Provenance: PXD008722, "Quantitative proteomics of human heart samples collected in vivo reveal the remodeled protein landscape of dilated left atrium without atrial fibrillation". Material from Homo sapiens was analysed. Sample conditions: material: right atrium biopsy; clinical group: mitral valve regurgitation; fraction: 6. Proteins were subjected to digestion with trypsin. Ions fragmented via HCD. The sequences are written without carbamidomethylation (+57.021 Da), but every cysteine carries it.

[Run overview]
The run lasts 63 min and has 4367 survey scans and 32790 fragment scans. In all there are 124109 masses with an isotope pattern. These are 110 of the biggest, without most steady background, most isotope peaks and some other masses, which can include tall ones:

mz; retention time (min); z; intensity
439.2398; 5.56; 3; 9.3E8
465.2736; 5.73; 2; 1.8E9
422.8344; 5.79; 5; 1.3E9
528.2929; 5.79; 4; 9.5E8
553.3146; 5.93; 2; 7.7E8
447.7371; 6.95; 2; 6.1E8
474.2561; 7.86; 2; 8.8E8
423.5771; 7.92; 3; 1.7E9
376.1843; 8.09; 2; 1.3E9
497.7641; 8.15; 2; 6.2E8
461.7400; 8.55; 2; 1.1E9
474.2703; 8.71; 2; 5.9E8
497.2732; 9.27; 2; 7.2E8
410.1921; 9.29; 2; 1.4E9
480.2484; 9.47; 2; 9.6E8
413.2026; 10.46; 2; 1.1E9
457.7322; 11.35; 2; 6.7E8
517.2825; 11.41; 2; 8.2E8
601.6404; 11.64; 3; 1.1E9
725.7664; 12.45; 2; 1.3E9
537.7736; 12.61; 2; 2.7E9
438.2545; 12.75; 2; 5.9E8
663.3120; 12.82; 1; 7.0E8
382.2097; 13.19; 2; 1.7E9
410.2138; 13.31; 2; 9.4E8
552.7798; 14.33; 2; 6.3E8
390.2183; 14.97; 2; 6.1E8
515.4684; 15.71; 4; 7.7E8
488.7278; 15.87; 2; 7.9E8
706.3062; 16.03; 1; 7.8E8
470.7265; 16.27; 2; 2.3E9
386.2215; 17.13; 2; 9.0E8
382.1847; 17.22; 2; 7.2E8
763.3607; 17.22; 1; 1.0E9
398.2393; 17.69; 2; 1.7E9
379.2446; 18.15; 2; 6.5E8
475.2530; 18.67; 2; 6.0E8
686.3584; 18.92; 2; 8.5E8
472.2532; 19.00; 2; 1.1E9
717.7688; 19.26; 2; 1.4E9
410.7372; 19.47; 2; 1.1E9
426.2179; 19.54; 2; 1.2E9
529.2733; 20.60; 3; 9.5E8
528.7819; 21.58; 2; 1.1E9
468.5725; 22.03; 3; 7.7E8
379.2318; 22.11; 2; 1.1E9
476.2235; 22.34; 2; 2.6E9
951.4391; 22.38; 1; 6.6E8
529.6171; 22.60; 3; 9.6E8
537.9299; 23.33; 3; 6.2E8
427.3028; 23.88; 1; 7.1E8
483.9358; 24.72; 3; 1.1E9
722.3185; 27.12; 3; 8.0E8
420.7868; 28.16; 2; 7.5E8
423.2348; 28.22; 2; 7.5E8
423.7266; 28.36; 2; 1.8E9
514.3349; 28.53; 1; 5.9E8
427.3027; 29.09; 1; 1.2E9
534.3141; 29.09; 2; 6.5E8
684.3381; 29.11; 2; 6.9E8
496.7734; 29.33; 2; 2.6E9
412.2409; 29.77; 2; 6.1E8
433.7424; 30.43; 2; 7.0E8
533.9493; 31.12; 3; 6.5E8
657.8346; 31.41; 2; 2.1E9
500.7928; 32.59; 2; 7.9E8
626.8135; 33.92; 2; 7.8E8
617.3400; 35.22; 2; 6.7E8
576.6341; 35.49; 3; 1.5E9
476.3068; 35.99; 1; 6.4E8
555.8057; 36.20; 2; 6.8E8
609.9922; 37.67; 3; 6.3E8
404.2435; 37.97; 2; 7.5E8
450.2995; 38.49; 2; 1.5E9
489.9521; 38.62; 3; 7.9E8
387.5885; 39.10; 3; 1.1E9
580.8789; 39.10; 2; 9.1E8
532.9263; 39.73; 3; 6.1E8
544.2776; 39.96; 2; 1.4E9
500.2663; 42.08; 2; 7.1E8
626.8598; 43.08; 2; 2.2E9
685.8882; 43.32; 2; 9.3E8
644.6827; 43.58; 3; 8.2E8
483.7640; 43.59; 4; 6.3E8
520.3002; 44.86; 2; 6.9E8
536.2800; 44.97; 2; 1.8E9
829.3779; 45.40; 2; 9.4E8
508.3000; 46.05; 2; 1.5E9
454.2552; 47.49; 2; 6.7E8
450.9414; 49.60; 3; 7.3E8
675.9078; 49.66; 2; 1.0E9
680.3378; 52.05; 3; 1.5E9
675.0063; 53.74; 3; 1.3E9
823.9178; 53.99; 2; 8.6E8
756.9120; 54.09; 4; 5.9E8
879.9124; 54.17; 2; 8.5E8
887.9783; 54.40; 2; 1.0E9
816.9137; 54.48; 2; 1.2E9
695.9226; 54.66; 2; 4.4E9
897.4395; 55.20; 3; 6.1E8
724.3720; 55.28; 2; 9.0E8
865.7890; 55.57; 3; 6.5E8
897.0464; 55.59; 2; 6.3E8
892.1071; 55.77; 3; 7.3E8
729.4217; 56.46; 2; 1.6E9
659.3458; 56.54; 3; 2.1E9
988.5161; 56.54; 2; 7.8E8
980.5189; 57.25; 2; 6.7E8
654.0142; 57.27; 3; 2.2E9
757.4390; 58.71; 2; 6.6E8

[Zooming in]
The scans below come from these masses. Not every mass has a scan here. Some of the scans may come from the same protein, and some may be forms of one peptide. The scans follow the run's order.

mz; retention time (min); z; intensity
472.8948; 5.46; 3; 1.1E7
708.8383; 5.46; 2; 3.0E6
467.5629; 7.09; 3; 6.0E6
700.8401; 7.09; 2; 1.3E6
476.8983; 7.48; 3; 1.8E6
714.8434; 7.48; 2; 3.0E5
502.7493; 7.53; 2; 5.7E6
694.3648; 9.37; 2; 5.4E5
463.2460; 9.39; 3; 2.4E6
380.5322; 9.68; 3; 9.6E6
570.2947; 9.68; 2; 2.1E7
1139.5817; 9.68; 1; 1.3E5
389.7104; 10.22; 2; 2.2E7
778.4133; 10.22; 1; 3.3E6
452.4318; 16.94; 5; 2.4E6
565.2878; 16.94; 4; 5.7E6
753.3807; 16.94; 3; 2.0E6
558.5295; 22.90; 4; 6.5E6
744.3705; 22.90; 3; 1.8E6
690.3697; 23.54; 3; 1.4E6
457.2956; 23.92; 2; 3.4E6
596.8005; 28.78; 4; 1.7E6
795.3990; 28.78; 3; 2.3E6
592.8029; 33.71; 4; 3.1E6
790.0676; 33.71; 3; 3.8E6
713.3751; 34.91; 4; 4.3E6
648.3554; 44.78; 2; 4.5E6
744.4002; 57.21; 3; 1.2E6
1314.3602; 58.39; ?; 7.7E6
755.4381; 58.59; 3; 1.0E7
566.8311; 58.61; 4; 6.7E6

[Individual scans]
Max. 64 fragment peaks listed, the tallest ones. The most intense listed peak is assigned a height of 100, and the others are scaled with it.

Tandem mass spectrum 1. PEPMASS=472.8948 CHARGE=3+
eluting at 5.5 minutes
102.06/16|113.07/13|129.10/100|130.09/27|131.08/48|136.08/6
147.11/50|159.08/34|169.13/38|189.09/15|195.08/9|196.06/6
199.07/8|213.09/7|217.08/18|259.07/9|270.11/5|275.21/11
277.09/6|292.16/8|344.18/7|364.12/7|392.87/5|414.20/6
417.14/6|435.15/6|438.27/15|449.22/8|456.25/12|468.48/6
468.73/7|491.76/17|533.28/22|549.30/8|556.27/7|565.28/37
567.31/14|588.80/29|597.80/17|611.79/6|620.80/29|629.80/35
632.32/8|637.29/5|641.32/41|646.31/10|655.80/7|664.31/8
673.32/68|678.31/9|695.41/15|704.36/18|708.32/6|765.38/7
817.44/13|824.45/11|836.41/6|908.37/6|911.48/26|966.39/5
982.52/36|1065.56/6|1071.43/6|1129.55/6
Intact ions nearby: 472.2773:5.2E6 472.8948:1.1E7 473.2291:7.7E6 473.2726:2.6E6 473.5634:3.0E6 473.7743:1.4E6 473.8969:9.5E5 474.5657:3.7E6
Proposed sequence: ASEM[+15.9949]ASEKEYKK (confident, 99%)
Peak labels: 102.06 -> immonium E | 129.10 -> y1-H2O | 130.09 -> y1-NH3 | 131.08 -> a2 | 136.08 -> immonium Y | 147.11 -> y1 | 159.08 -> b2 | 189.09 -> int. SE-CO | 199.07 -> int. SE-H2O | 217.08 -> int. SE | 259.07 -> int. EM[+15.9949]-H2O | 270.11 -> b3-H2O | 275.21 -> y2 | 277.09 -> int. EM[+15.9949] | 292.16 -> int. YK | 364.12 -> int. SEM[+15.9949] | 417.14 -> b4-H2O | 435.15 -> b4 | 438.27 -> y3 | 449.22 -> y11 3+ | 456.25 -> y7 2+ | 491.76 -> y8 2+ | 533.28 -> y9-CH4SO 2+ | 549.30 -> y4-H2O | 556.27 -> y9-H2O 2+ | 565.28 -> y9 2+ | 567.31 -> y4 | 597.80 -> y10-CH4SO 2+ | 620.80 -> y10-H2O 2+ | 629.80 -> y10 2+ | 641.32 -> y11-CH4SO 2+ | 664.31 -> y11-H2O 2+ | 673.32 -> y11 2+ | 695.41 -> y5 | 824.45 -> y6 | 911.48 -> y7 | 982.52 -> y8 | 1065.56 -> y9-CH4SO | 1129.55 -> y9

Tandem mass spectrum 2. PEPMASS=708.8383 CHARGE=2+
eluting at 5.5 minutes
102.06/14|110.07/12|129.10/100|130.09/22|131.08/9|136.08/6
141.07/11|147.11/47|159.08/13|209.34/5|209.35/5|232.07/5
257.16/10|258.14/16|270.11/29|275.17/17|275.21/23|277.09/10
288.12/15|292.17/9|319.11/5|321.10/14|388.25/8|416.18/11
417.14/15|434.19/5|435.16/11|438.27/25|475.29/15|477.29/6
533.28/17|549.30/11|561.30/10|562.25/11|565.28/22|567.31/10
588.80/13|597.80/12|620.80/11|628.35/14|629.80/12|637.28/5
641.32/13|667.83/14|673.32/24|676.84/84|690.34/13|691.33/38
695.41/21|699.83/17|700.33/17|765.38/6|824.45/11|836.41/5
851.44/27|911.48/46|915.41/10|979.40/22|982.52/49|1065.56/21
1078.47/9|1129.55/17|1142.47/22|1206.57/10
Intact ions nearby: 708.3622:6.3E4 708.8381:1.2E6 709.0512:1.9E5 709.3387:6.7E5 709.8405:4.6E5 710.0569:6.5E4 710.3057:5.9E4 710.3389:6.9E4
Same neutral mass as scan 1, in a different charge state and at about the same time. Shared peaks include that scan's y5, y6, y7, y8, y9, y9 2+, y10 2+ and y11 2+.
Proposed sequence: ASEM[+15.9949]ASEKEYKK (confident, 99%)
Peak labels: 102.06 -> immonium E | 129.10 -> y1-H2O | 130.09 -> y1-NH3 | 131.08 -> a2 | 136.08 -> immonium Y | 141.07 -> b2-H2O | 147.11 -> y1 | 159.08 -> b2 | 258.14 -> int. EK | 270.11 -> b3-H2O | 275.21 -> y2 | 277.09 -> int. EM[+15.9949] | 288.12 -> b3 | 292.17 -> int. YK | 417.14 -> b4-H2O | 435.16 -> b4 | 438.27 -> y3 | 533.28 -> y9-CH4SO 2+ | 549.30 -> y4-H2O | 565.28 -> y9 2+ | 567.31 -> y4 | 597.80 -> y10-CH4SO 2+ | 620.80 -> y10-H2O 2+ | 629.80 -> y10 2+ | 641.32 -> y11-CH4SO 2+ | 673.32 -> y11 2+ | 676.84 -> parent-CH4SO 2+ | 695.41 -> y5 | 699.83 -> parent-H2O 2+ | 700.33 -> parent-NH3 2+ | 824.45 -> y6 | 911.48 -> y7 | 915.41 -> b9-CH4SO | 979.40 -> b9 | 982.52 -> y8 | 1065.56 -> y9-CH4SO | 1078.47 -> b10-CH4SO | 1129.55 -> y9 | 1142.47 -> b10 | 1206.57 -> b11-CH4SO

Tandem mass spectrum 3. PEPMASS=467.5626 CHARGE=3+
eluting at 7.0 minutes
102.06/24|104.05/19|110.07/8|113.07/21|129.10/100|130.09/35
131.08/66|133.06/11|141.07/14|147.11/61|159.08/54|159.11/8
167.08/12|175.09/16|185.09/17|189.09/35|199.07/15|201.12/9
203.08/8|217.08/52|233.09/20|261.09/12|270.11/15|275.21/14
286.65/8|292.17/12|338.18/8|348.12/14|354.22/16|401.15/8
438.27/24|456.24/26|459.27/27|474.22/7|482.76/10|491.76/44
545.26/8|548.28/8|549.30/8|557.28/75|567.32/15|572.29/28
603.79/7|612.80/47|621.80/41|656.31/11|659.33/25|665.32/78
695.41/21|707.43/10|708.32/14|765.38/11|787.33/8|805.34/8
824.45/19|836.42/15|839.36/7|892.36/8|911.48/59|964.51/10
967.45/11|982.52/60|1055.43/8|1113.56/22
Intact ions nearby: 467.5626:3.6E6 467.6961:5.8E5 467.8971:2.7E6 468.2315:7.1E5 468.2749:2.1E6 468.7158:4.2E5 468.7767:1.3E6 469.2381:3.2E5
Compared with scan 2, the neutral mass is about 16.00 Da lighter. Shared peaks include that scan's y1, y2, y3, y4, y5, y6, y7 and y8. Shifted by that mass, divided by the ion's charge: that scan's y9 to 1113.56, y9 2+ to 557.28, y10 2+ to 621.80, y11 2+ to 665.32.
Proposed sequence: ASEMASEKEYKK (confident, 99%)
Peak labels: 102.06 -> immonium E | 104.05 -> immonium M | 129.10 -> y1-H2O | 130.09 -> y1-NH3 | 131.08 -> a2 | 141.07 -> b2-H2O | 147.11 -> y1 | 159.08 -> b2 | 175.09 -> int. MA-CO | 189.09 -> int. SE-CO | 199.07 -> int. SE-H2O | 203.08 -> int. MA | 217.08 -> int. SE | 233.09 -> int. EM-CO | 261.09 -> int. EM | 270.11 -> b3-H2O | 275.21 -> y2 | 292.17 -> int. YK | 348.12 -> int. SEM | 401.15 -> b4-H2O | 438.27 -> y3 | 456.24 -> y7 2+ | 474.22 -> int. SEKE | 482.76 -> y8-H2O 2+ | 491.76 -> y8 2+ | 548.28 -> y9-H2O 2+ | 549.30 -> y4-H2O | 557.28 -> y9 2+ | 567.32 -> y4 | 612.80 -> y10-H2O 2+ | 621.80 -> y10 2+ | 656.31 -> y11-H2O 2+ | 665.32 -> y11 2+ | 695.41 -> y5 | 824.45 -> y6 | 911.48 -> y7 | 964.51 -> y8-H2O | 982.52 -> y8 | 1113.56 -> y9

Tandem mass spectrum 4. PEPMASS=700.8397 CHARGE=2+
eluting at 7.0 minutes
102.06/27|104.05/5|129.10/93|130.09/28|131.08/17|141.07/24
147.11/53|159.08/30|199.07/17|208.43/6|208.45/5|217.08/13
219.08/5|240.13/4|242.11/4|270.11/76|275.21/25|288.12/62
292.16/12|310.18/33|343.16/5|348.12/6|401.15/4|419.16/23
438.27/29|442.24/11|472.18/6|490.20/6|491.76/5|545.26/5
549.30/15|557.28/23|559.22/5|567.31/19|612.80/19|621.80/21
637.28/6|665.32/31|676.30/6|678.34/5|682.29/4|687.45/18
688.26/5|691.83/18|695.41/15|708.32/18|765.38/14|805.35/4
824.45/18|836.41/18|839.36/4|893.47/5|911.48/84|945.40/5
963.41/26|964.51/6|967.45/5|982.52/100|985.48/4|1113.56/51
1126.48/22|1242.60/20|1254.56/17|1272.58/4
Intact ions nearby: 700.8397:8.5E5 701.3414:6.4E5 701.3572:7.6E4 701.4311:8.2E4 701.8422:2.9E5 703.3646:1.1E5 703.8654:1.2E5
The same neutral mass as scan 3, in a different charge state and at about the same time. The peaks in common include that scan's y6, y7, y8, y8 2+, y9, y9 2+, y10 2+ and y11 2+.
Proposed sequence: ASEMASEKEYKK (confident, 99%)
Peak labels: 102.06 -> immonium E | 104.05 -> immonium M | 129.10 -> y1-H2O | 130.09 -> y1-NH3 | 131.08 -> a2 | 141.07 -> b2-H2O | 147.11 -> y1 | 159.08 -> b2 | 199.07 -> int. SE-H2O | 217.08 -> int. SE | 270.11 -> b3-H2O | 275.21 -> y2 | 288.12 -> b3 | 292.16 -> int. YK | 348.12 -> int. SEM | 401.15 -> b4-H2O | 419.16 -> b4 | 438.27 -> y3 | 472.18 -> b5-H2O | 490.20 -> b5 | 491.76 -> y8 2+ | 549.30 -> y4-H2O | 557.28 -> y9 2+ | 559.22 -> b6-H2O | 567.31 -> y4 | 612.80 -> y10-H2O 2+ | 621.80 -> y10 2+ | 665.32 -> y11 2+ | 688.26 -> b7-H2O | 691.83 -> parent-H2O 2+ | 695.41 -> y5 | 824.45 -> y6 | 893.47 -> y7-H2O | 911.48 -> y7 | 945.40 -> b9-H2O | 963.41 -> b9 | 964.51 -> y8-H2O | 982.52 -> y8 | 1113.56 -> y9 | 1126.48 -> b10 | 1242.60 -> y10 | 1254.56 -> b11

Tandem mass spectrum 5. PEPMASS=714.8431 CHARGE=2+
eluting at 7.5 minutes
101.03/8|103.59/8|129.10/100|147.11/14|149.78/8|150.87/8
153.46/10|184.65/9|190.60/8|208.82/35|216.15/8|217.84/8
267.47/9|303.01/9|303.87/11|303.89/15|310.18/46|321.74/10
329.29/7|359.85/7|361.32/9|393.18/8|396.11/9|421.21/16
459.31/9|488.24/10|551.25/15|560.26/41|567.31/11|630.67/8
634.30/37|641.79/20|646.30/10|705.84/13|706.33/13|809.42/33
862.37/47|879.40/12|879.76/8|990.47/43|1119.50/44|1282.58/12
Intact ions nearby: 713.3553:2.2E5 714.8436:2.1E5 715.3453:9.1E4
Proposed sequence: RASEMASEKEYK (fairly confident, 90%)
Peak labels: 129.10 -> y1-H2O | 147.11 -> y1 | 310.18 -> y2 | 421.21 -> y3-H2O | 551.25 -> b10-H2O 2+ | 560.26 -> b10 2+ | 567.31 -> y4 | 641.79 -> b11 2+ | 646.30 -> b6 | 705.84 -> parent-H2O 2+ | 706.33 -> parent-NH3 2+ | 862.37 -> b8 | 990.47 -> b9 | 1119.50 -> b10 | 1282.58 -> b11

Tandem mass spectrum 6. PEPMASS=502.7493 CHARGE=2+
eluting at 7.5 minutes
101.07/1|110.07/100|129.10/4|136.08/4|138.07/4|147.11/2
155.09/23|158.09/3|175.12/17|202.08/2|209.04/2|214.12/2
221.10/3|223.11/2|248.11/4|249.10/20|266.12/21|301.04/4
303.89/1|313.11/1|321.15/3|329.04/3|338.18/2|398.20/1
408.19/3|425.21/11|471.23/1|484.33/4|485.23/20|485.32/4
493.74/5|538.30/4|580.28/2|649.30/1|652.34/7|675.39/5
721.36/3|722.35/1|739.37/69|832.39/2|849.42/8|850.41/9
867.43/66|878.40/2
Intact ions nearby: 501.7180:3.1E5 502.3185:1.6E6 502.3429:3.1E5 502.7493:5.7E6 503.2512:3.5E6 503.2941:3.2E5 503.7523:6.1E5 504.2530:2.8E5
Proposed sequence: HQSNISYR (confident, 99%)
Peak labels: 101.07 -> immonium Q | 110.07 -> immonium H | 136.08 -> immonium Y | 158.09 -> y1-NH3 | 175.12 -> y1 | 202.08 -> int. SN | 248.11 -> b2-H2O | 249.10 -> b2-NH3 | 266.12 -> b2 | 321.15 -> y2-NH3 | 338.18 -> y2 | 408.19 -> y3-NH3 | 425.21 -> y3 | 493.74 -> parent-H2O 2+ | 538.30 -> y4 | 580.28 -> b5 | 649.30 -> b6-H2O | 652.34 -> y5 | 721.36 -> y6-H2O | 722.35 -> y6-NH3 | 739.37 -> y6 | 849.42 -> y7-H2O | 850.41 -> y7-NH3 | 867.43 -> y7

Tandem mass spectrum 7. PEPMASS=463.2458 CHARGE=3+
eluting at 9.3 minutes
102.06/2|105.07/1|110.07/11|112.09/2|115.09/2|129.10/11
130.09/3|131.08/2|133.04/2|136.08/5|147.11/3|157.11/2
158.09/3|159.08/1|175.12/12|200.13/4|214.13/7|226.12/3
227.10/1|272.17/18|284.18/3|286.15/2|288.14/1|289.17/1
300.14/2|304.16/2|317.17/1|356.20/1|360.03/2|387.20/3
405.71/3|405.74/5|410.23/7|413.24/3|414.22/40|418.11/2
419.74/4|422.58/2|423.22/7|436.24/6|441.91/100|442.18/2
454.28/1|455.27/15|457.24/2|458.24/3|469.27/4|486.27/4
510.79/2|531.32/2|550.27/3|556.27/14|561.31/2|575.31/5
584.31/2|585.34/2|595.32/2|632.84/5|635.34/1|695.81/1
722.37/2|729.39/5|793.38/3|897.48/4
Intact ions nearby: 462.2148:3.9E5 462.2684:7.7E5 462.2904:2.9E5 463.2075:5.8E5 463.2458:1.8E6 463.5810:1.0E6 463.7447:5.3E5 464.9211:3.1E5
Proposed sequence: RRNPAGSVVM[+15.9949]ER (fairly confident, 90%)
Peak labels: 102.06 -> immonium E | 112.09 -> immonium R-NH3 | 157.11 -> b2 2+ | 158.09 -> y1-NH3 | 175.12 -> y1 | 214.13 -> b3 2+ | 286.15 -> y2-H2O | 289.17 -> b5-H2O 2+ | 304.16 -> y2 | 387.20 -> y3-CH4SO | 410.23 -> b3-NH3 | 419.74 -> b8 2+ | 441.91 -> parent-CH4SO 3+ | 457.24 -> parent-H2O 3+ | 469.27 -> b9 2+ | 486.27 -> y4-CH4SO | 550.27 -> y4 | 585.34 -> y5-CH4SO | 635.34 -> b6-NH3 | 722.37 -> b7-NH3 | 729.39 -> y7-CH4SO | 793.38 -> y7 | 897.48 -> y9-CH4SO

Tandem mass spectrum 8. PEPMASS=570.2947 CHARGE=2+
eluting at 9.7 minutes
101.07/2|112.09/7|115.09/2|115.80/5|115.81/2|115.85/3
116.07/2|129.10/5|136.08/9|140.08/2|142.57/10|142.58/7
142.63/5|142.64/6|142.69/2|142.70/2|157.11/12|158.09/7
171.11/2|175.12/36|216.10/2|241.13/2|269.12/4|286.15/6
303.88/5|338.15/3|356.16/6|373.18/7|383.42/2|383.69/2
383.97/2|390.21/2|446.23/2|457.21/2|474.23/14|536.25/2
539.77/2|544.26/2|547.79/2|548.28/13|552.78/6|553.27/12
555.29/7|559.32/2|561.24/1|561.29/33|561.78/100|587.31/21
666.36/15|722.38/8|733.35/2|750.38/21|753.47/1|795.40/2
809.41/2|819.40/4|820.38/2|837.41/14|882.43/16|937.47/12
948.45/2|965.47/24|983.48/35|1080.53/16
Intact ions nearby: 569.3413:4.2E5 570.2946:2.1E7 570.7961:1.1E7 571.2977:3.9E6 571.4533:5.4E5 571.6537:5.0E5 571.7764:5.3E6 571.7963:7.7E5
Proposed sequence: RTSEIYSQR (confident, 99%)
Peak labels: 101.07 -> immonium Q | 112.09 -> immonium R-NH3 | 136.08 -> immonium Y | 157.11 -> y1-H2O | 158.09 -> y1-NH3 | 175.12 -> y1 | 216.10 -> int. SQ | 241.13 -> b2-NH3 | 286.15 -> y2-NH3 | 373.18 -> y3-NH3 | 390.21 -> y3 | 446.23 -> a4 | 457.21 -> b4-NH3 | 474.23 -> b4 | 536.25 -> y4-NH3 | 553.27 -> y4 | 559.32 -> a5 | 561.29 -> parent-H2O 2+ | 561.78 -> parent-NH3 2+ | 587.31 -> b5 | 666.36 -> y5 | 722.38 -> a6 | 733.35 -> b6-NH3 | 750.38 -> b6 | 795.40 -> y6 | 809.41 -> a7 | 819.40 -> b7-H2O | 820.38 -> b7-NH3 | 837.41 -> b7 | 882.43 -> y7 | 937.47 -> a8 | 965.47 -> b8 | 983.48 -> y8

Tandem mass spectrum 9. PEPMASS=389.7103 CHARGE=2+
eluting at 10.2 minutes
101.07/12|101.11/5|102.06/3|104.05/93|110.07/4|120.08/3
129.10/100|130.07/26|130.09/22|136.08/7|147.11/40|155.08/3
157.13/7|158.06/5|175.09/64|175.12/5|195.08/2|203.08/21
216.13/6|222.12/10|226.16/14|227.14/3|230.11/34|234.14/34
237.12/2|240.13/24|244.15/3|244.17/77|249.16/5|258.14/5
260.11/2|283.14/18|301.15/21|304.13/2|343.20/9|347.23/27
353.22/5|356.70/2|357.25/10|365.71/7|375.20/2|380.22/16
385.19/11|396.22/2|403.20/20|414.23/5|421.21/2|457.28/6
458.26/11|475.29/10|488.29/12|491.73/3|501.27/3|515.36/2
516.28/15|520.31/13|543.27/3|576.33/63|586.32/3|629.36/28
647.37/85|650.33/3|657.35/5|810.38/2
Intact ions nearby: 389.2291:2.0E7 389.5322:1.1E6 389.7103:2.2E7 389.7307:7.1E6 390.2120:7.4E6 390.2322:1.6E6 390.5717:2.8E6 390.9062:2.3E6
Proposed sequence: MATQISK (confident, 99%)
Peak labels: 101.07 -> immonium Q | 101.11 -> immonium K | 104.05 -> immonium M | 129.10 -> y1-H2O | 130.09 -> y1-NH3 | 147.11 -> y1 | 175.09 -> a2 | 203.08 -> b2 | 216.13 -> y2-H2O | 230.11 -> int. TQ | 234.14 -> y2 | 283.14 -> int. ATQ-H2O | 301.15 -> int. ATQ | 304.13 -> b3 | 343.20 -> int. TQI | 347.23 -> y3 | 414.23 -> int. ATQI | 457.28 -> y4-H2O | 458.26 -> y4-NH3 | 475.29 -> y4 | 576.33 -> y5 | 629.36 -> y6-H2O | 647.37 -> y6

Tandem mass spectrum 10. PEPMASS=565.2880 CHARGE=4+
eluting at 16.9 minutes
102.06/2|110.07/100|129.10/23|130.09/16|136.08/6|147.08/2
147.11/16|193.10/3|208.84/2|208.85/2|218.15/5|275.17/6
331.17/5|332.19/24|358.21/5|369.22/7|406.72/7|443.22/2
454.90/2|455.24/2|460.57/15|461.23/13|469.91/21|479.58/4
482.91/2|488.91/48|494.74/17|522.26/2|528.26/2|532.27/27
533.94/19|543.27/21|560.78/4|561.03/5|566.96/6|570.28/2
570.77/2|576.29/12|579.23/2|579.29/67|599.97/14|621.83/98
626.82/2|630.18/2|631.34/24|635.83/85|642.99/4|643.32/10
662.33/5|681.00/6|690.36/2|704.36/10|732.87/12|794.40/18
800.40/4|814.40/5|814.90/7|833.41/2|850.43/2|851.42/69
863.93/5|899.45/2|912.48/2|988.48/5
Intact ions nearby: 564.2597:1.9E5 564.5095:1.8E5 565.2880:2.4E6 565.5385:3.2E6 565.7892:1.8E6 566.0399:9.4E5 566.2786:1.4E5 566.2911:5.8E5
Proposed sequence: SSRPIRDSSGNLHGYVAEGGAK (confident, 99%)
Peak labels: 102.06 -> immonium E | 110.07 -> immonium H | 129.10 -> y1-H2O | 130.09 -> y1-NH3 | 136.08 -> immonium Y | 147.08 -> a2 | 147.11 -> y1 | 218.15 -> y2 | 275.17 -> y3 | 331.17 -> b3 | 332.19 -> y4 | 406.72 -> b7 2+ | 443.22 -> y5-H2O | 461.23 -> y5 | 469.91 -> b13 3+ | 488.91 -> b14 3+ | 494.74 -> y10 2+ | 522.26 -> b10 2+ | 532.27 -> y6 | 543.27 -> b15 3+ | 560.78 -> parent-H2O 4+ | 561.03 -> parent-NH3 4+ | 570.28 -> b11-H2O 2+ | 570.77 -> b11-NH3 2+ | 576.29 -> b16 3+ | 579.29 -> b11 2+ | 599.97 -> b17 3+ | 626.82 -> b12-H2O 2+ | 631.34 -> y7 | 635.83 -> b12 2+ | 642.99 -> b18 3+ | 643.32 -> y19 3+ | 681.00 -> b20 3+ | 704.36 -> b13 2+ | 732.87 -> b14 2+ | 794.40 -> y8 | 814.40 -> b15 2+ | 814.90 -> b15 2+ isotope | 833.41 -> y9-H2O | 851.42 -> y9 | 863.93 -> b16 2+ | 899.45 -> b17 2+ | 988.48 -> y10

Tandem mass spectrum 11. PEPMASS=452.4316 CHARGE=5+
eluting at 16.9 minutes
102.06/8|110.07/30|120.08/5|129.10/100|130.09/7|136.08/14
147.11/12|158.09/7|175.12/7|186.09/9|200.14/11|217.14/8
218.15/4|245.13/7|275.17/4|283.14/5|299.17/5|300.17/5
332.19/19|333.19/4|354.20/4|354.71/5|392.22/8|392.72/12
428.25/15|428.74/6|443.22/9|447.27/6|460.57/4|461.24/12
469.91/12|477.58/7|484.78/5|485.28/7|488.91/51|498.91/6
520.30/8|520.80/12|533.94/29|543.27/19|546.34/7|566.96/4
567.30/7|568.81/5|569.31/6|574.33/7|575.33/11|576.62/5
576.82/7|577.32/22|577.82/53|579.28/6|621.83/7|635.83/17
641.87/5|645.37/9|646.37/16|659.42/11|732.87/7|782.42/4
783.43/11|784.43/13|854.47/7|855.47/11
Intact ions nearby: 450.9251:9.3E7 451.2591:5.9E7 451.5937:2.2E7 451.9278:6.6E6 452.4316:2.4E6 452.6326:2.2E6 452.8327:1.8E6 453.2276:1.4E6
The same neutral mass as scan 10, at another charge and at about the same time. Recurring here: that scan's b13 3+, b14 2+, b14 3+, b15 3+, y1, y2, y3 and y4.
Proposed sequence: SSRPIRDSSGNLHGYVAEGGAK (fairly confident, 90%)
Peak labels: 102.06 -> immonium E | 110.07 -> immonium H | 129.10 -> y1-H2O | 130.09 -> y1-NH3 | 136.08 -> immonium Y | 147.11 -> y1 | 186.09 -> int. GGA | 218.15 -> y2 | 275.17 -> y3 | 332.19 -> y4 | 443.22 -> y5-H2O | 469.91 -> b13 3+ | 488.91 -> b14 3+ | 543.27 -> b15 3+ | 569.31 -> int. PIRDS | 579.28 -> b11 2+ | 635.83 -> b12 2+ | 732.87 -> b14 2+
Likely co-fragmented peptide: AKNALAHALQSAR, charge 3, m/z 450.93; its peaks: 175.12 -> y1 | 200.14 -> b2 | 333.19 -> y3 | 574.33 -> y5 | 645.37 -> y6 | 782.42 -> y7

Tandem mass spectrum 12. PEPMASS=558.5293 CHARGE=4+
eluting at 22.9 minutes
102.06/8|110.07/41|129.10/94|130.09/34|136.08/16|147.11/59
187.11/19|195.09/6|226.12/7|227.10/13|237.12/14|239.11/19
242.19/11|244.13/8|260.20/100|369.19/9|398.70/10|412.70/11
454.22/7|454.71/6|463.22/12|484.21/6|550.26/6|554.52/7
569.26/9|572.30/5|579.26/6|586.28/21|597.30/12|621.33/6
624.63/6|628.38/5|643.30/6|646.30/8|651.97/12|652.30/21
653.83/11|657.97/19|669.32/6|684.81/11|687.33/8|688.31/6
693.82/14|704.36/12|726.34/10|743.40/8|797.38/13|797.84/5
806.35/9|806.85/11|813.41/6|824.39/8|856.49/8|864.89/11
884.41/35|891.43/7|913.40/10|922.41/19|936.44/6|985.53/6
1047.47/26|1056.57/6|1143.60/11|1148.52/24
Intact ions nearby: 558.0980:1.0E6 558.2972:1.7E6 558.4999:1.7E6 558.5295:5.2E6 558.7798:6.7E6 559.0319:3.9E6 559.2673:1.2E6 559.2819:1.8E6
Proposed sequence: KDVQDTHTYSAELDRPDIK (confident, 99%)
Peak labels: 102.06 -> immonium E | 110.07 -> immonium H | 129.10 -> y1-H2O | 130.09 -> y1-NH3 | 136.08 -> immonium Y | 147.11 -> y1 | 226.12 -> b2-H2O | 227.10 -> b2-NH3 | 239.11 -> int. TH | 242.19 -> y2-H2O | 244.13 -> b2 | 260.20 -> y2 | 369.19 -> int. DRP | 412.70 -> b7 2+ | 454.22 -> b8-H2O 2+ | 454.71 -> b8-NH3 2+ | 463.22 -> b8 2+ | 484.21 -> int. DRPD | 569.26 -> b5-NH3 | 572.30 -> y10 2+ | 579.26 -> b10-H2O 2+ | 586.28 -> b5 | 628.38 -> y5 | 653.83 -> y11 2+ | 657.97 -> b17 3+ | 669.32 -> b6-H2O | 687.33 -> b6 | 688.31 -> b12 2+ | 704.36 -> y12 2+ | 743.40 -> y6 | 824.39 -> b7 | 856.49 -> y7 | 936.44 -> y16-NH3 2+ | 985.53 -> y8 | 1056.57 -> y9 | 1143.60 -> y10

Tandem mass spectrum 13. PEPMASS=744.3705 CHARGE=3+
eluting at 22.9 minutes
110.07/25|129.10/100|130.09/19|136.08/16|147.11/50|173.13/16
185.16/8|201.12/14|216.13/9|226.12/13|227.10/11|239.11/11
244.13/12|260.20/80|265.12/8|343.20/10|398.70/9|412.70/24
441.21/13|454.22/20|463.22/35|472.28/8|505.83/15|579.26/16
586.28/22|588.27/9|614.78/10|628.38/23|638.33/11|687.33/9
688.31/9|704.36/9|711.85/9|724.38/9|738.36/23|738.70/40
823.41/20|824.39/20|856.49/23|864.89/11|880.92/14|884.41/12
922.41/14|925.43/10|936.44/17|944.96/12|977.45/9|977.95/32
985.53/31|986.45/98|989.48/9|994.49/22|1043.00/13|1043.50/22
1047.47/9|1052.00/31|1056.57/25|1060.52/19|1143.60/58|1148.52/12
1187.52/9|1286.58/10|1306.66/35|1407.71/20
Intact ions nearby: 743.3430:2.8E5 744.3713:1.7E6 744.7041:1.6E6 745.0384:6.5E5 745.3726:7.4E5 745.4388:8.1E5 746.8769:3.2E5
The same neutral mass as scan 12, in a different charge state and at about the same time. Recurring here: scan 12's y1, y2, y5, y7, y8, y9, y10 and y12 2+.
Proposed sequence: KDVQDTHTYSAELDRPDIK (confident, 99%)
Peak labels: 110.07 -> immonium H | 129.10 -> y1-H2O | 130.09 -> y1-NH3 | 136.08 -> immonium Y | 147.11 -> y1 | 216.13 -> a2 | 226.12 -> b2-H2O | 227.10 -> b2-NH3 | 239.11 -> int. TH | 244.13 -> b2 | 260.20 -> y2 | 265.12 -> int. TY | 343.20 -> b3 | 412.70 -> b7 2+ | 454.22 -> b8-H2O 2+ | 463.22 -> b8 2+ | 472.28 -> y4 | 579.26 -> b10-H2O 2+ | 586.28 -> b5 | 588.27 -> b10 2+ | 614.78 -> b11-H2O 2+ | 628.38 -> y5 | 687.33 -> b6 | 688.31 -> b12 2+ | 704.36 -> y12 2+ | 738.36 -> parent-H2O 3+ | 738.70 -> parent-NH3 3+ | 823.41 -> y14 2+ | 824.39 -> b7 | 856.49 -> y7 | 880.92 -> y15 2+ | 925.43 -> b8 | 936.44 -> y16-NH3 2+ | 944.96 -> y16 2+ | 977.45 -> b17-H2O 2+ | 977.95 -> b17-NH3 2+ | 985.53 -> y8 | 986.45 -> b17 2+ | 994.49 -> y17 2+ | 1043.00 -> b18 2+ | 1043.50 -> b18 2+ isotope | 1052.00 -> y18 2+ | 1056.57 -> y9 | 1143.60 -> y10 | 1306.66 -> y11 | 1407.71 -> y12

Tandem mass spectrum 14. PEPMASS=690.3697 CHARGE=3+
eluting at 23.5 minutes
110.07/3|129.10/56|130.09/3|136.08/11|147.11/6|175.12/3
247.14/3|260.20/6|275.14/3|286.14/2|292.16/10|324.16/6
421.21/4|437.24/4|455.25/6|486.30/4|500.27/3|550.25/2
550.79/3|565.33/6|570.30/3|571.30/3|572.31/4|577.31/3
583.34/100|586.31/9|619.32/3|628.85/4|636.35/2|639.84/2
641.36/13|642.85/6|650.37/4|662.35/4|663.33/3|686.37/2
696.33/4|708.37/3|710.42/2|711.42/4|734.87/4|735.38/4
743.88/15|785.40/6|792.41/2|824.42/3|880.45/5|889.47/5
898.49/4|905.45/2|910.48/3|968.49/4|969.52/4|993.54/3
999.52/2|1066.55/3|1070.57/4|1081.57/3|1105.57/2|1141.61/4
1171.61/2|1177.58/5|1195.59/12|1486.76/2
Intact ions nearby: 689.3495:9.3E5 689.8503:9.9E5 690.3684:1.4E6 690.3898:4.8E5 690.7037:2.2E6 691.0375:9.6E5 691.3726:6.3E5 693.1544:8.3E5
Proposed sequence: YKEEIKHATAISDPPELK (confident, 99%)
Peak labels: 110.07 -> immonium H | 129.10 -> y1-H2O | 130.09 -> y1-NH3 | 136.08 -> immonium Y | 147.11 -> y1 | 260.20 -> y2 | 275.14 -> b2-NH3 | 292.16 -> b2 | 324.16 -> int. PPE | 421.21 -> b3 | 437.24 -> int. PPEL | 486.30 -> y4 | 500.27 -> b8 2+ | 550.25 -> b4 | 550.79 -> b9 2+ | 565.33 -> y5-H2O | 571.30 -> y11 2+ | 577.31 -> b10-H2O 2+ | 583.34 -> y5 | 586.31 -> b10 2+ | 639.84 -> y12 2+ | 642.85 -> b11 2+ | 663.33 -> b5 | 686.37 -> b12 2+ | 734.87 -> b13-H2O 2+ | 735.38 -> b13-H2O 2+ isotope | 743.88 -> b13 2+ | 785.40 -> y7 | 792.41 -> b14 2+ | 889.47 -> y16 2+ | 898.49 -> y8 | 905.45 -> b16 2+ | 910.48 -> b7-H2O | 969.52 -> y9 | 999.52 -> b8 | 1070.57 -> y10 | 1141.61 -> y11 | 1171.61 -> b10 | 1486.76 -> b13

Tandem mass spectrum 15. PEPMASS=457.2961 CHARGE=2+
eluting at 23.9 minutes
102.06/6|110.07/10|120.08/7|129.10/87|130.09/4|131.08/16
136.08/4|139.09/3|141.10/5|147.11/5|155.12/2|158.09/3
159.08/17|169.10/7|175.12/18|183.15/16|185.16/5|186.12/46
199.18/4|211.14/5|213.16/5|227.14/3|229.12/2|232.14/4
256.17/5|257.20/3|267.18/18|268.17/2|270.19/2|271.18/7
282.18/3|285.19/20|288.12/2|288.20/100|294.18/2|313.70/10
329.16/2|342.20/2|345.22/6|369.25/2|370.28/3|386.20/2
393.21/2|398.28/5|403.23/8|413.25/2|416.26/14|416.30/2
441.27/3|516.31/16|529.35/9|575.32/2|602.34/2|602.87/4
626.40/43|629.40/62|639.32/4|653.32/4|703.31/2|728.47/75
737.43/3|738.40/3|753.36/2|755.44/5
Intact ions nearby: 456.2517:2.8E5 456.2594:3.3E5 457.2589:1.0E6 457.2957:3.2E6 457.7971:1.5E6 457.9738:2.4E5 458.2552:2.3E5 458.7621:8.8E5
Proposed sequence: GKVLIDIR (confident, 99%)
Peak labels: 158.09 -> y1-NH3 | 169.10 -> b2-NH3 | 175.12 -> y1 | 185.16 -> int. VL-CO | 186.12 -> b2 | 213.16 -> int. VL | 229.12 -> int. ID | 257.20 -> a3 | 267.18 -> b3-H2O | 268.17 -> b3-NH3 | 270.19 -> y2-H2O | 271.18 -> y2-NH3 | 285.19 -> b3 | 288.20 -> y2 | 342.20 -> int. LID | 370.28 -> a4 | 386.20 -> y3-NH3 | 398.28 -> b4 | 403.23 -> y3 | 441.27 -> int. VLID | 516.31 -> y4 | 629.40 -> y5 | 728.47 -> y6
Likely co-fragmented peptide: SAEPLALGR, charge 2, m/z 457.26; its peaks: 159.08 -> b2 | 232.14 -> y2 | 288.12 -> b3 | 345.22 -> y3 | 416.26 -> y4 | 529.35 -> y5 | 626.40 -> y6 | 755.44 -> y7

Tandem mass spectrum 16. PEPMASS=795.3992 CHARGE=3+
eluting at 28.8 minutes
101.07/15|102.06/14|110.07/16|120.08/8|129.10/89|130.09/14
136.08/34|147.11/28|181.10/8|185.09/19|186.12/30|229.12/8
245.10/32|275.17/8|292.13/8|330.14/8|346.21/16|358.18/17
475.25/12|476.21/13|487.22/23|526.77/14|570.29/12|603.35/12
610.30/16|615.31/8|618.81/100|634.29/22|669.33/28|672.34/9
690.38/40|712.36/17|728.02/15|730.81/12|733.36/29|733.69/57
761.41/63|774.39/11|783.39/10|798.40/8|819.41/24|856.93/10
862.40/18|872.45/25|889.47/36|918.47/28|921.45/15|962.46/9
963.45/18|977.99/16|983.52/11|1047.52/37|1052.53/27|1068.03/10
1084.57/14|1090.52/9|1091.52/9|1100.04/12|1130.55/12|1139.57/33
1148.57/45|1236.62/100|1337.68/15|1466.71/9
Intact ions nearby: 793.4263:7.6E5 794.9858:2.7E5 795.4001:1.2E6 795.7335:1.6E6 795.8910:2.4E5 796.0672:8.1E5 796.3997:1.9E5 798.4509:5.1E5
Proposed sequence: GKPM[+15.9949]LEFVETPSYQASKEAQK (confident, 99%)
Peak labels: 101.07 -> immonium Q | 102.06 -> immonium E | 120.08 -> immonium F | 129.10 -> y1-H2O | 130.09 -> y1-NH3 | 136.08 -> immonium Y | 147.11 -> y1 | 185.09 -> int. PS | 186.12 -> b2 | 229.12 -> int. VE | 245.10 -> int. PM[+15.9949] | 275.17 -> y2 | 292.13 -> int. YQ | 346.21 -> y3 | 358.18 -> int. PM[+15.9949]L | 475.25 -> y4 | 476.21 -> int. PSYQ | 487.22 -> int. PM[+15.9949]LE | 526.77 -> y9 2+ | 570.29 -> y10 2+ | 603.35 -> y5 | 610.30 -> y11-NH3 2+ | 618.81 -> y11 2+ | 634.29 -> int. PM[+15.9949]LEF | 669.33 -> y12 2+ | 672.34 -> b6 | 690.38 -> y6 | 733.36 -> int. PM[+15.9949]LEFV | 733.69 -> y19 3+ | 761.41 -> y7 | 774.39 -> y14-H2O 2+ | 783.39 -> y14 2+ | 819.41 -> b7 | 856.93 -> y15 2+ | 872.45 -> y8-NH3 | 889.47 -> y8 | 918.47 -> b8 | 921.45 -> y16 2+ | 977.99 -> y17 2+ | 983.52 -> b9-CH4SO | 1047.52 -> b9 | 1052.53 -> y9 | 1068.03 -> y19-CH4SO 2+ | 1084.57 -> b10-CH4SO | 1091.52 -> y19-NH3 2+ | 1100.04 -> y19 2+ | 1130.55 -> b10-H2O | 1139.57 -> y10 | 1148.57 -> b10 | 1236.62 -> y11 | 1466.71 -> y13

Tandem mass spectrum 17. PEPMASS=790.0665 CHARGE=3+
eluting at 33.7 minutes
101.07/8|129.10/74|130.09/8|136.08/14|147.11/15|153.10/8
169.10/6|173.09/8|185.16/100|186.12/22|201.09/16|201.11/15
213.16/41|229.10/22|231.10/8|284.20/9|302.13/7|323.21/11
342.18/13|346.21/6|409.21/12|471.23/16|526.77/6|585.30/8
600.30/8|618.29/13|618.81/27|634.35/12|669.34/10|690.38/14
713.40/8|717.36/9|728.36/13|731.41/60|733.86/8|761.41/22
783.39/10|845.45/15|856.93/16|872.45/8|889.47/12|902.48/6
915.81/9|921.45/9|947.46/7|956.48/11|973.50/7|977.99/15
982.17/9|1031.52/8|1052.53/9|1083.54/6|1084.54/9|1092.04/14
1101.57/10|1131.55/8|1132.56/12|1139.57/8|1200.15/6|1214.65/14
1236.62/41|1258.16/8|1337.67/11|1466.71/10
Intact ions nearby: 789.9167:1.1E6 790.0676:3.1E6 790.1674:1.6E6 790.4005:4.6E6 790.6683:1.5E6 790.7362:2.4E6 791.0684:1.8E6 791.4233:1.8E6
Relative to scan 16, this peptide measures about 16.00 Da lighter. The peaks in common include scan 16's y11, y11 2+, y12 2+, y13, y14 2+, y15 2+, y16 2+ and y17 2+. Shifted by that mass, divided by the ion's charge: scan 16's b8 to 902.48, b9 to 1031.52, b10 to 1132.56, y19 2+ to 1092.04, y19 3+ to 728.36.
Proposed sequence: GKPMLEFVETPSYQASKEAQK (confident, 99%)
Peak labels: 101.07 -> immonium Q | 129.10 -> y1-H2O | 130.09 -> y1-NH3 | 136.08 -> immonium Y | 147.11 -> y1 | 169.10 -> b2-NH3 | 186.12 -> b2 | 342.18 -> int. PML | 346.21 -> y3 | 471.23 -> int. PMLE | 526.77 -> y9 2+ | 618.29 -> int. PMLEF | 618.81 -> y11 2+ | 669.34 -> y12 2+ | 690.38 -> y6 | 717.36 -> int. PMLEFV | 728.36 -> y19 3+ | 733.86 -> y13 2+ | 761.41 -> y7 | 783.39 -> y14 2+ | 856.93 -> y15 2+ | 872.45 -> y8-NH3 | 889.47 -> y8 | 902.48 -> b8 | 921.45 -> y16 2+ | 977.99 -> y17 2+ | 1031.52 -> b9 | 1052.53 -> y9 | 1092.04 -> y19 2+ | 1132.56 -> b10 | 1139.57 -> y10 | 1236.62 -> y11 | 1337.67 -> y12 | 1466.71 -> y13

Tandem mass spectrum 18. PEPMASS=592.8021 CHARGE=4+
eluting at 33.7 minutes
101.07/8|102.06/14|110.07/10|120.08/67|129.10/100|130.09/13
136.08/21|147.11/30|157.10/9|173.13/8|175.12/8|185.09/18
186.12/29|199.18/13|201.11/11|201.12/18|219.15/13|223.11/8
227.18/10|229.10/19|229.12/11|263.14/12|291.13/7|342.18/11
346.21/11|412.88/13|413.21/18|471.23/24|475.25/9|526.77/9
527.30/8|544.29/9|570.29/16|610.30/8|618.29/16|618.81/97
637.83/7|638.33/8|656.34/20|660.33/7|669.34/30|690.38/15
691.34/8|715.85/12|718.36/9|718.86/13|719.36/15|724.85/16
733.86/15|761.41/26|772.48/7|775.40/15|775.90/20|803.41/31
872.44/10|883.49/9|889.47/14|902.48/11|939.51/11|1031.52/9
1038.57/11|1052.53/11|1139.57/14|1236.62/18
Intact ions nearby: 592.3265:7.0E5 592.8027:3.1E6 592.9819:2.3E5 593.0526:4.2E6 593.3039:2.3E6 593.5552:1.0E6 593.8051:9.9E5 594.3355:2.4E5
The same neutral mass as scan 17, in a different charge state and at about the same time. Shared peaks include scan 17's y8, y9, y9 2+, y10, y11, y11 2+, y12 2+ and y13 2+.
Proposed sequence: GKPMLEFVETPSYQASKEAQK (confident, 99%)
Peak labels: 101.07 -> immonium Q | 102.06 -> immonium E | 120.08 -> immonium F | 129.10 -> y1-H2O | 130.09 -> y1-NH3 | 136.08 -> immonium Y | 147.11 -> y1 | 157.10 -> int. PS-CO | 185.09 -> int. PS | 186.12 -> b2 | 201.11 -> int. PM-CO | 201.12 -> int. VE-CO | 229.10 -> int. PM | 229.12 -> int. VE | 342.18 -> int. PML | 346.21 -> y3 | 412.88 -> y11 3+ | 413.21 -> y11 3+ isotope | 471.23 -> int. PMLE | 475.25 -> y4 | 526.77 -> y9 2+ | 527.30 -> b5 | 570.29 -> y10 2+ | 610.30 -> y11-NH3 2+ | 618.29 -> int. PMLEF | 618.81 -> y11 2+ | 638.33 -> b6-H2O | 656.34 -> b6 | 660.33 -> y12-H2O 2+ | 669.34 -> y12 2+ | 690.38 -> y6 | 724.85 -> y13-H2O 2+ | 733.86 -> y13 2+ | 761.41 -> y7 | 803.41 -> b7 | 872.44 -> y8-NH3 | 889.47 -> y8 | 902.48 -> b8 | 1031.52 -> b9 | 1052.53 -> y9 | 1139.57 -> y10 | 1236.62 -> y11

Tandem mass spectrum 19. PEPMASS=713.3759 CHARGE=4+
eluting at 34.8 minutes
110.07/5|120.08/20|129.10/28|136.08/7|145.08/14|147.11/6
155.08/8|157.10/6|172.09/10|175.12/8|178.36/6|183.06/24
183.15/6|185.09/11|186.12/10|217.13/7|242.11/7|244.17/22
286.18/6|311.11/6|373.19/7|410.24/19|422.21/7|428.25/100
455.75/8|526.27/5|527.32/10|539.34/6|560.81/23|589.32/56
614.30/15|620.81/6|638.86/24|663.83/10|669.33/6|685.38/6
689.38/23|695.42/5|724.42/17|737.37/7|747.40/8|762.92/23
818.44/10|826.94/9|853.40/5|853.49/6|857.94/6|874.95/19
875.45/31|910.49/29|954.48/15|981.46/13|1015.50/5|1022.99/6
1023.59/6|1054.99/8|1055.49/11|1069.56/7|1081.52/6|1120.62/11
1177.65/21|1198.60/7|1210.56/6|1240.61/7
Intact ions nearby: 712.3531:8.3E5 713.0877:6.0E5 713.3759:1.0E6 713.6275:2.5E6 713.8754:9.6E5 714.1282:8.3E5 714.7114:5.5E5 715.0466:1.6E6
Proposed sequence: YKGQHVPGSPFQFTVGPLGEGGAHKVR (confident, 99%)
Peak labels: 110.07 -> immonium H | 120.08 -> immonium F | 129.10 -> int. VG-CO | 136.08 -> immonium Y | 155.08 -> int. PG | 157.10 -> int. VG | 175.12 -> y1 | 185.09 -> int. SP | 186.12 -> int. KG | 242.11 -> int. PGS | 373.19 -> int. PFQ | 422.21 -> int. GQHV | 455.75 -> y9 2+ | 526.27 -> b10 2+ | 539.34 -> y4 | 560.81 -> y11 2+ | 589.32 -> y12 2+ | 614.30 -> b5 | 638.86 -> y13 2+ | 663.83 -> b12 2+ | 689.38 -> y14 2+ | 724.42 -> y7 | 737.37 -> b13 2+ | 762.92 -> y15 2+ | 818.44 -> y16-NH3 2+ | 826.94 -> y16 2+ | 910.49 -> y9 | 954.48 -> b9 | 1069.56 -> y21 2+ | 1120.62 -> y11 | 1177.65 -> y12 | 1198.60 -> b11

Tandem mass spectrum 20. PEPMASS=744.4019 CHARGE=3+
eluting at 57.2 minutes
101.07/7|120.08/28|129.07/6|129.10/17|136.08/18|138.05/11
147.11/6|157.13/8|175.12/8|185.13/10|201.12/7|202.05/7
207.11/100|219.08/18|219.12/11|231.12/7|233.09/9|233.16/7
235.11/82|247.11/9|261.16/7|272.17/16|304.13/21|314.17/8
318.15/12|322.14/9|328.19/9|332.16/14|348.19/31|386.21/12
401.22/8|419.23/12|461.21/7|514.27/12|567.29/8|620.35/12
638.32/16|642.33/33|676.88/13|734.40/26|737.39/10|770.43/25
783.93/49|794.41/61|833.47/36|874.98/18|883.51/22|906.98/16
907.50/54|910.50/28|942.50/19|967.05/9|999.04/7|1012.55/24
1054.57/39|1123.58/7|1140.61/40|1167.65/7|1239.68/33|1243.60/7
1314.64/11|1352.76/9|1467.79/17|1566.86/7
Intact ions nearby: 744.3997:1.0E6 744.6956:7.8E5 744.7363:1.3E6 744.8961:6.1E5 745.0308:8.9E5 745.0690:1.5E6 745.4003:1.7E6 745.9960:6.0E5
Proposed sequence: SFLAM[+15.9949]VVDIVQELKQQNPR (confident, 99%)
Peak labels: 101.07 -> immonium Q | 120.08 -> immonium F | 157.13 -> int. LA-CO | 175.12 -> y1 | 185.13 -> int. LA | 207.11 -> a2 | 219.08 -> int. AM[+15.9949] | 219.12 -> int. M[+15.9949]V-CO | 233.16 -> int. FL-CO | 235.11 -> b2 | 247.11 -> int. M[+15.9949]V | 261.16 -> int. FL | 272.17 -> y2 | 314.17 -> int. VVD | 318.15 -> int. AM[+15.9949]V | 328.19 -> int. VDI | 332.16 -> int. LAM[+15.9949] | 348.19 -> b3 | 386.21 -> y3 | 401.22 -> b4-H2O | 419.23 -> b4 | 461.21 -> int. M[+15.9949]VVD | 514.27 -> y4 | 620.35 -> y10 2+ | 642.33 -> y5 | 676.88 -> y11 2+ | 734.40 -> y12 2+ | 770.43 -> y6 | 783.93 -> y13 2+ | 833.47 -> y14 2+ | 874.98 -> y15-CH4SO 2+ | 883.51 -> y7 | 906.98 -> y15 2+ | 910.50 -> y16-CH4SO 2+ | 942.50 -> y16 2+ | 967.05 -> y17-CH4SO 2+ | 999.04 -> y17 2+ | 1012.55 -> y8 | 1123.58 -> y9-NH3 | 1140.61 -> y9 | 1239.68 -> y10 | 1352.76 -> y11 | 1467.79 -> y12 | 1566.86 -> y13

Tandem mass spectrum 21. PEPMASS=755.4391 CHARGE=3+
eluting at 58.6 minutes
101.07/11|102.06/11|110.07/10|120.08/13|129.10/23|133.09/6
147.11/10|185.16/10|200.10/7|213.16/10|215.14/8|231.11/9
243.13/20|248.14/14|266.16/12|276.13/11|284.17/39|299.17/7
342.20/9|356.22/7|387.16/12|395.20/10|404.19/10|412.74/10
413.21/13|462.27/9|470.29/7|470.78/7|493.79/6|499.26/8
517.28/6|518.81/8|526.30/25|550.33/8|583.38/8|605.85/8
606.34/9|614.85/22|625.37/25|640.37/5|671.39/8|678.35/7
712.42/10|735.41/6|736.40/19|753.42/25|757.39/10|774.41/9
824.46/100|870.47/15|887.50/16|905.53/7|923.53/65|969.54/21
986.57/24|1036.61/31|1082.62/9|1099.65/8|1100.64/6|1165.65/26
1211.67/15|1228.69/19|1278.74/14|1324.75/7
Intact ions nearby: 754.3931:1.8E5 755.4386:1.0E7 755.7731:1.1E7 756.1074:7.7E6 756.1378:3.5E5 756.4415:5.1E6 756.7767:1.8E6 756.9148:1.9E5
Proposed sequence: QFQLKEIVLELVAQVLEHK (confident, 99%)
Peak labels: 101.07 -> a1 | 102.06 -> immonium E | 110.07 -> immonium H | 120.08 -> immonium F | 129.10 -> y1-H2O | 147.11 -> y1 | 185.16 -> int. IV-CO | 200.10 -> int. AQ | 213.16 -> int. IV | 215.14 -> int. EI-CO | 243.13 -> int. EI | 248.14 -> a2 | 266.16 -> y2-H2O | 276.13 -> b2 | 284.17 -> y2 | 299.17 -> int. VAQ | 342.20 -> int. EIV | 356.22 -> int. LEL | 387.16 -> b3-NH3 | 395.20 -> y3-H2O | 404.19 -> b3 | 412.74 -> y7 2+ | 413.21 -> y3 | 462.27 -> y8 2+ | 470.29 -> int. KEIV | 493.79 -> b8 2+ | 499.26 -> b4-H2O | 517.28 -> b4 | 518.81 -> y9 2+ | 526.30 -> y4 | 550.33 -> b9 2+ | 605.85 -> b10-H2O 2+ | 606.34 -> b10-H2O 2+ isotope | 614.85 -> b10 2+ | 625.37 -> y5 | 671.39 -> b11 2+ | 735.41 -> y6-H2O | 736.40 -> y6-NH3 | 753.42 -> y6 | 757.39 -> b6-NH3 | 774.41 -> b6 | 824.46 -> y7 | 870.47 -> b7-NH3 | 887.50 -> b7 | 923.53 -> y8 | 969.54 -> b8-NH3 | 986.57 -> b8 | 1036.61 -> y9 | 1082.62 -> b9-NH3 | 1099.65 -> b9 | 1165.65 -> y10 | 1211.67 -> b10-NH3 | 1228.69 -> b10 | 1278.74 -> y11 | 1324.75 -> b11-NH3

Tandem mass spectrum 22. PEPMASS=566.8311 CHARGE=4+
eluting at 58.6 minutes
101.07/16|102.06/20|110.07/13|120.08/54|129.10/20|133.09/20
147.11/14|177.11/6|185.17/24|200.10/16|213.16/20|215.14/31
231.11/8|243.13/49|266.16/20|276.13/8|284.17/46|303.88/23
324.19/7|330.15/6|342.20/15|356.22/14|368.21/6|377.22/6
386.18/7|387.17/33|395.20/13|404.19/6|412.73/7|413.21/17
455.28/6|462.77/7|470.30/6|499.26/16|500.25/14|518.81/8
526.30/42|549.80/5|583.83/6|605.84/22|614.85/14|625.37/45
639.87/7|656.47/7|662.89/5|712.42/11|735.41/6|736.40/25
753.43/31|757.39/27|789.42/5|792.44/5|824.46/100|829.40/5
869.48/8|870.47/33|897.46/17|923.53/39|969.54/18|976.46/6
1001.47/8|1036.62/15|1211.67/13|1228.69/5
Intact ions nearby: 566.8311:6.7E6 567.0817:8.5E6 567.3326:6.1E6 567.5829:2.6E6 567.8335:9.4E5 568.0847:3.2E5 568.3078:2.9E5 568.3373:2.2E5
Same neutral mass as scan 21, at another charge and at about the same time. The peaks in common include that scan's y4, y5, y6, y7, y7 2+, y8, y9 and y9 2+.
Proposed sequence: QFQLKEIVLELVAQVLEHK (confident, 99%)
Peak labels: 101.07 -> a1 | 102.06 -> immonium E | 110.07 -> immonium H | 120.08 -> immonium F | 129.10 -> y1-H2O | 147.11 -> y1 | 185.17 -> int. IV-CO | 200.10 -> int. AQ | 213.16 -> int. IV | 215.14 -> int. EI-CO | 243.13 -> int. EI | 266.16 -> y2-H2O | 276.13 -> b2 | 284.17 -> y2 | 324.19 -> int. EIV-H2O | 342.20 -> int. EIV | 356.22 -> int. LEL | 368.21 -> y6-H2O 2+ | 377.22 -> y6 2+ | 386.18 -> b3-H2O | 387.17 -> b3-NH3 | 395.20 -> y3-H2O | 404.19 -> b3 | 412.73 -> y7 2+ | 413.21 -> y3 | 455.28 -> int. EIVL | 470.30 -> int. KEIV | 499.26 -> b4-H2O | 500.25 -> b4-NH3 | 518.81 -> y9 2+ | 526.30 -> y4 | 605.84 -> b10-H2O 2+ | 614.85 -> b10 2+ | 625.37 -> y5 | 639.87 -> y11 2+ | 712.42 -> b12-NH3 2+ | 735.41 -> y6-H2O | 736.40 -> y6-NH3 | 753.43 -> y6 | 757.39 -> b6-NH3 | 824.46 -> y7 | 869.48 -> b7-H2O | 870.47 -> b7-NH3 | 923.53 -> y8 | 969.54 -> b8-NH3 | 1036.62 -> y9 | 1211.67 -> b10-NH3 | 1228.69 -> b10

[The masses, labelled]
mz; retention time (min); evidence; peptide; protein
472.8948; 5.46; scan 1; ASEM[+15.9949]ASEKEYKK; NEBL
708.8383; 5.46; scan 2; ASEM[+15.9949]ASEKEYKK; NEBL
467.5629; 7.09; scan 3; ASEMASEKEYKK; NEBL
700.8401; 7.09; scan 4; ASEMASEKEYKK; NEBL
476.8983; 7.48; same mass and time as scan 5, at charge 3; RASEMASEKEYK; NEBL
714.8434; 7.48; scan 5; RASEMASEKEYK; NEBL
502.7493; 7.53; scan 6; HQSNISYR; NEBL
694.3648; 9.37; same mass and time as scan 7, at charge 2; RRNPAGSVVM[+15.9949]ER; PDXK
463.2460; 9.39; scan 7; RRNPAGSVVM[+15.9949]ER; PDXK
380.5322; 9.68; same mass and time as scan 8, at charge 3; RTSEIYSQR; NEBL
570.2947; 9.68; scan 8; RTSEIYSQR; NEBL
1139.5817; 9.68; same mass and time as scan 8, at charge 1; RTSEIYSQR; NEBL
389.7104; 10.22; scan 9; MATQISK; NEBL
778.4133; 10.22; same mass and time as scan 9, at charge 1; MATQISK; NEBL
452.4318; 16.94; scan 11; SSRPIRDSSGNLHGYVAEGGAK; ALDH16A1
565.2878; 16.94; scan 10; SSRPIRDSSGNLHGYVAEGGAK; ALDH16A1
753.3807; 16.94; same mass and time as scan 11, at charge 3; SSRPIRDSSGNLHGYVAEGGAK; ALDH16A1
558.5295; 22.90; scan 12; KDVQDTHTYSAELDRPDIK; NEBL
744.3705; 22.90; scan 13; KDVQDTHTYSAELDRPDIK; NEBL
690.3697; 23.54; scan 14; YKEEIKHATAISDPPELK; NEBL
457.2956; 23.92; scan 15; GKVLIDIR; SUB1
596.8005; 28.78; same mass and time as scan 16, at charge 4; GKPM[+15.9949]LEFVETPSYQASKEAQK; NEBL
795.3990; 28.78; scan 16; GKPM[+15.9949]LEFVETPSYQASKEAQK; NEBL
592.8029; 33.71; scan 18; GKPMLEFVETPSYQASKEAQK; NEBL
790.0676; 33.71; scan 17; GKPMLEFVETPSYQASKEAQK; NEBL
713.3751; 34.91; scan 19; YKGQHVPGSPFQFTVGPLGEGGAHKVR; FLNA
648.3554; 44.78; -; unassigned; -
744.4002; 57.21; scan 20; SFLAM[+15.9949]VVDIVQELKQQNPR; PDXK
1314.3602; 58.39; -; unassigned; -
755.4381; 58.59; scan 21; QFQLKEIVLELVAQVLEHK; CASQ2
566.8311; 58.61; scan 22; QFQLKEIVLELVAQVLEHK; CASQ2

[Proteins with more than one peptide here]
- Scans 1, 2, 3, 4, 5, 6, 8, 9, 12, 13, 14, 16, 17 and 18: 8 peptides of Nebulette (NEBL, O76041). These scans cover residues 157-190, 348-368, 439-451, 550-558 and 626-643 of its 1014 residues.
- Scans 7 and 20: 2 peptides of Pyridoxal kinase (PDXK, O00764). These scans cover residues 89-107 and 207-218 of its 312 residues.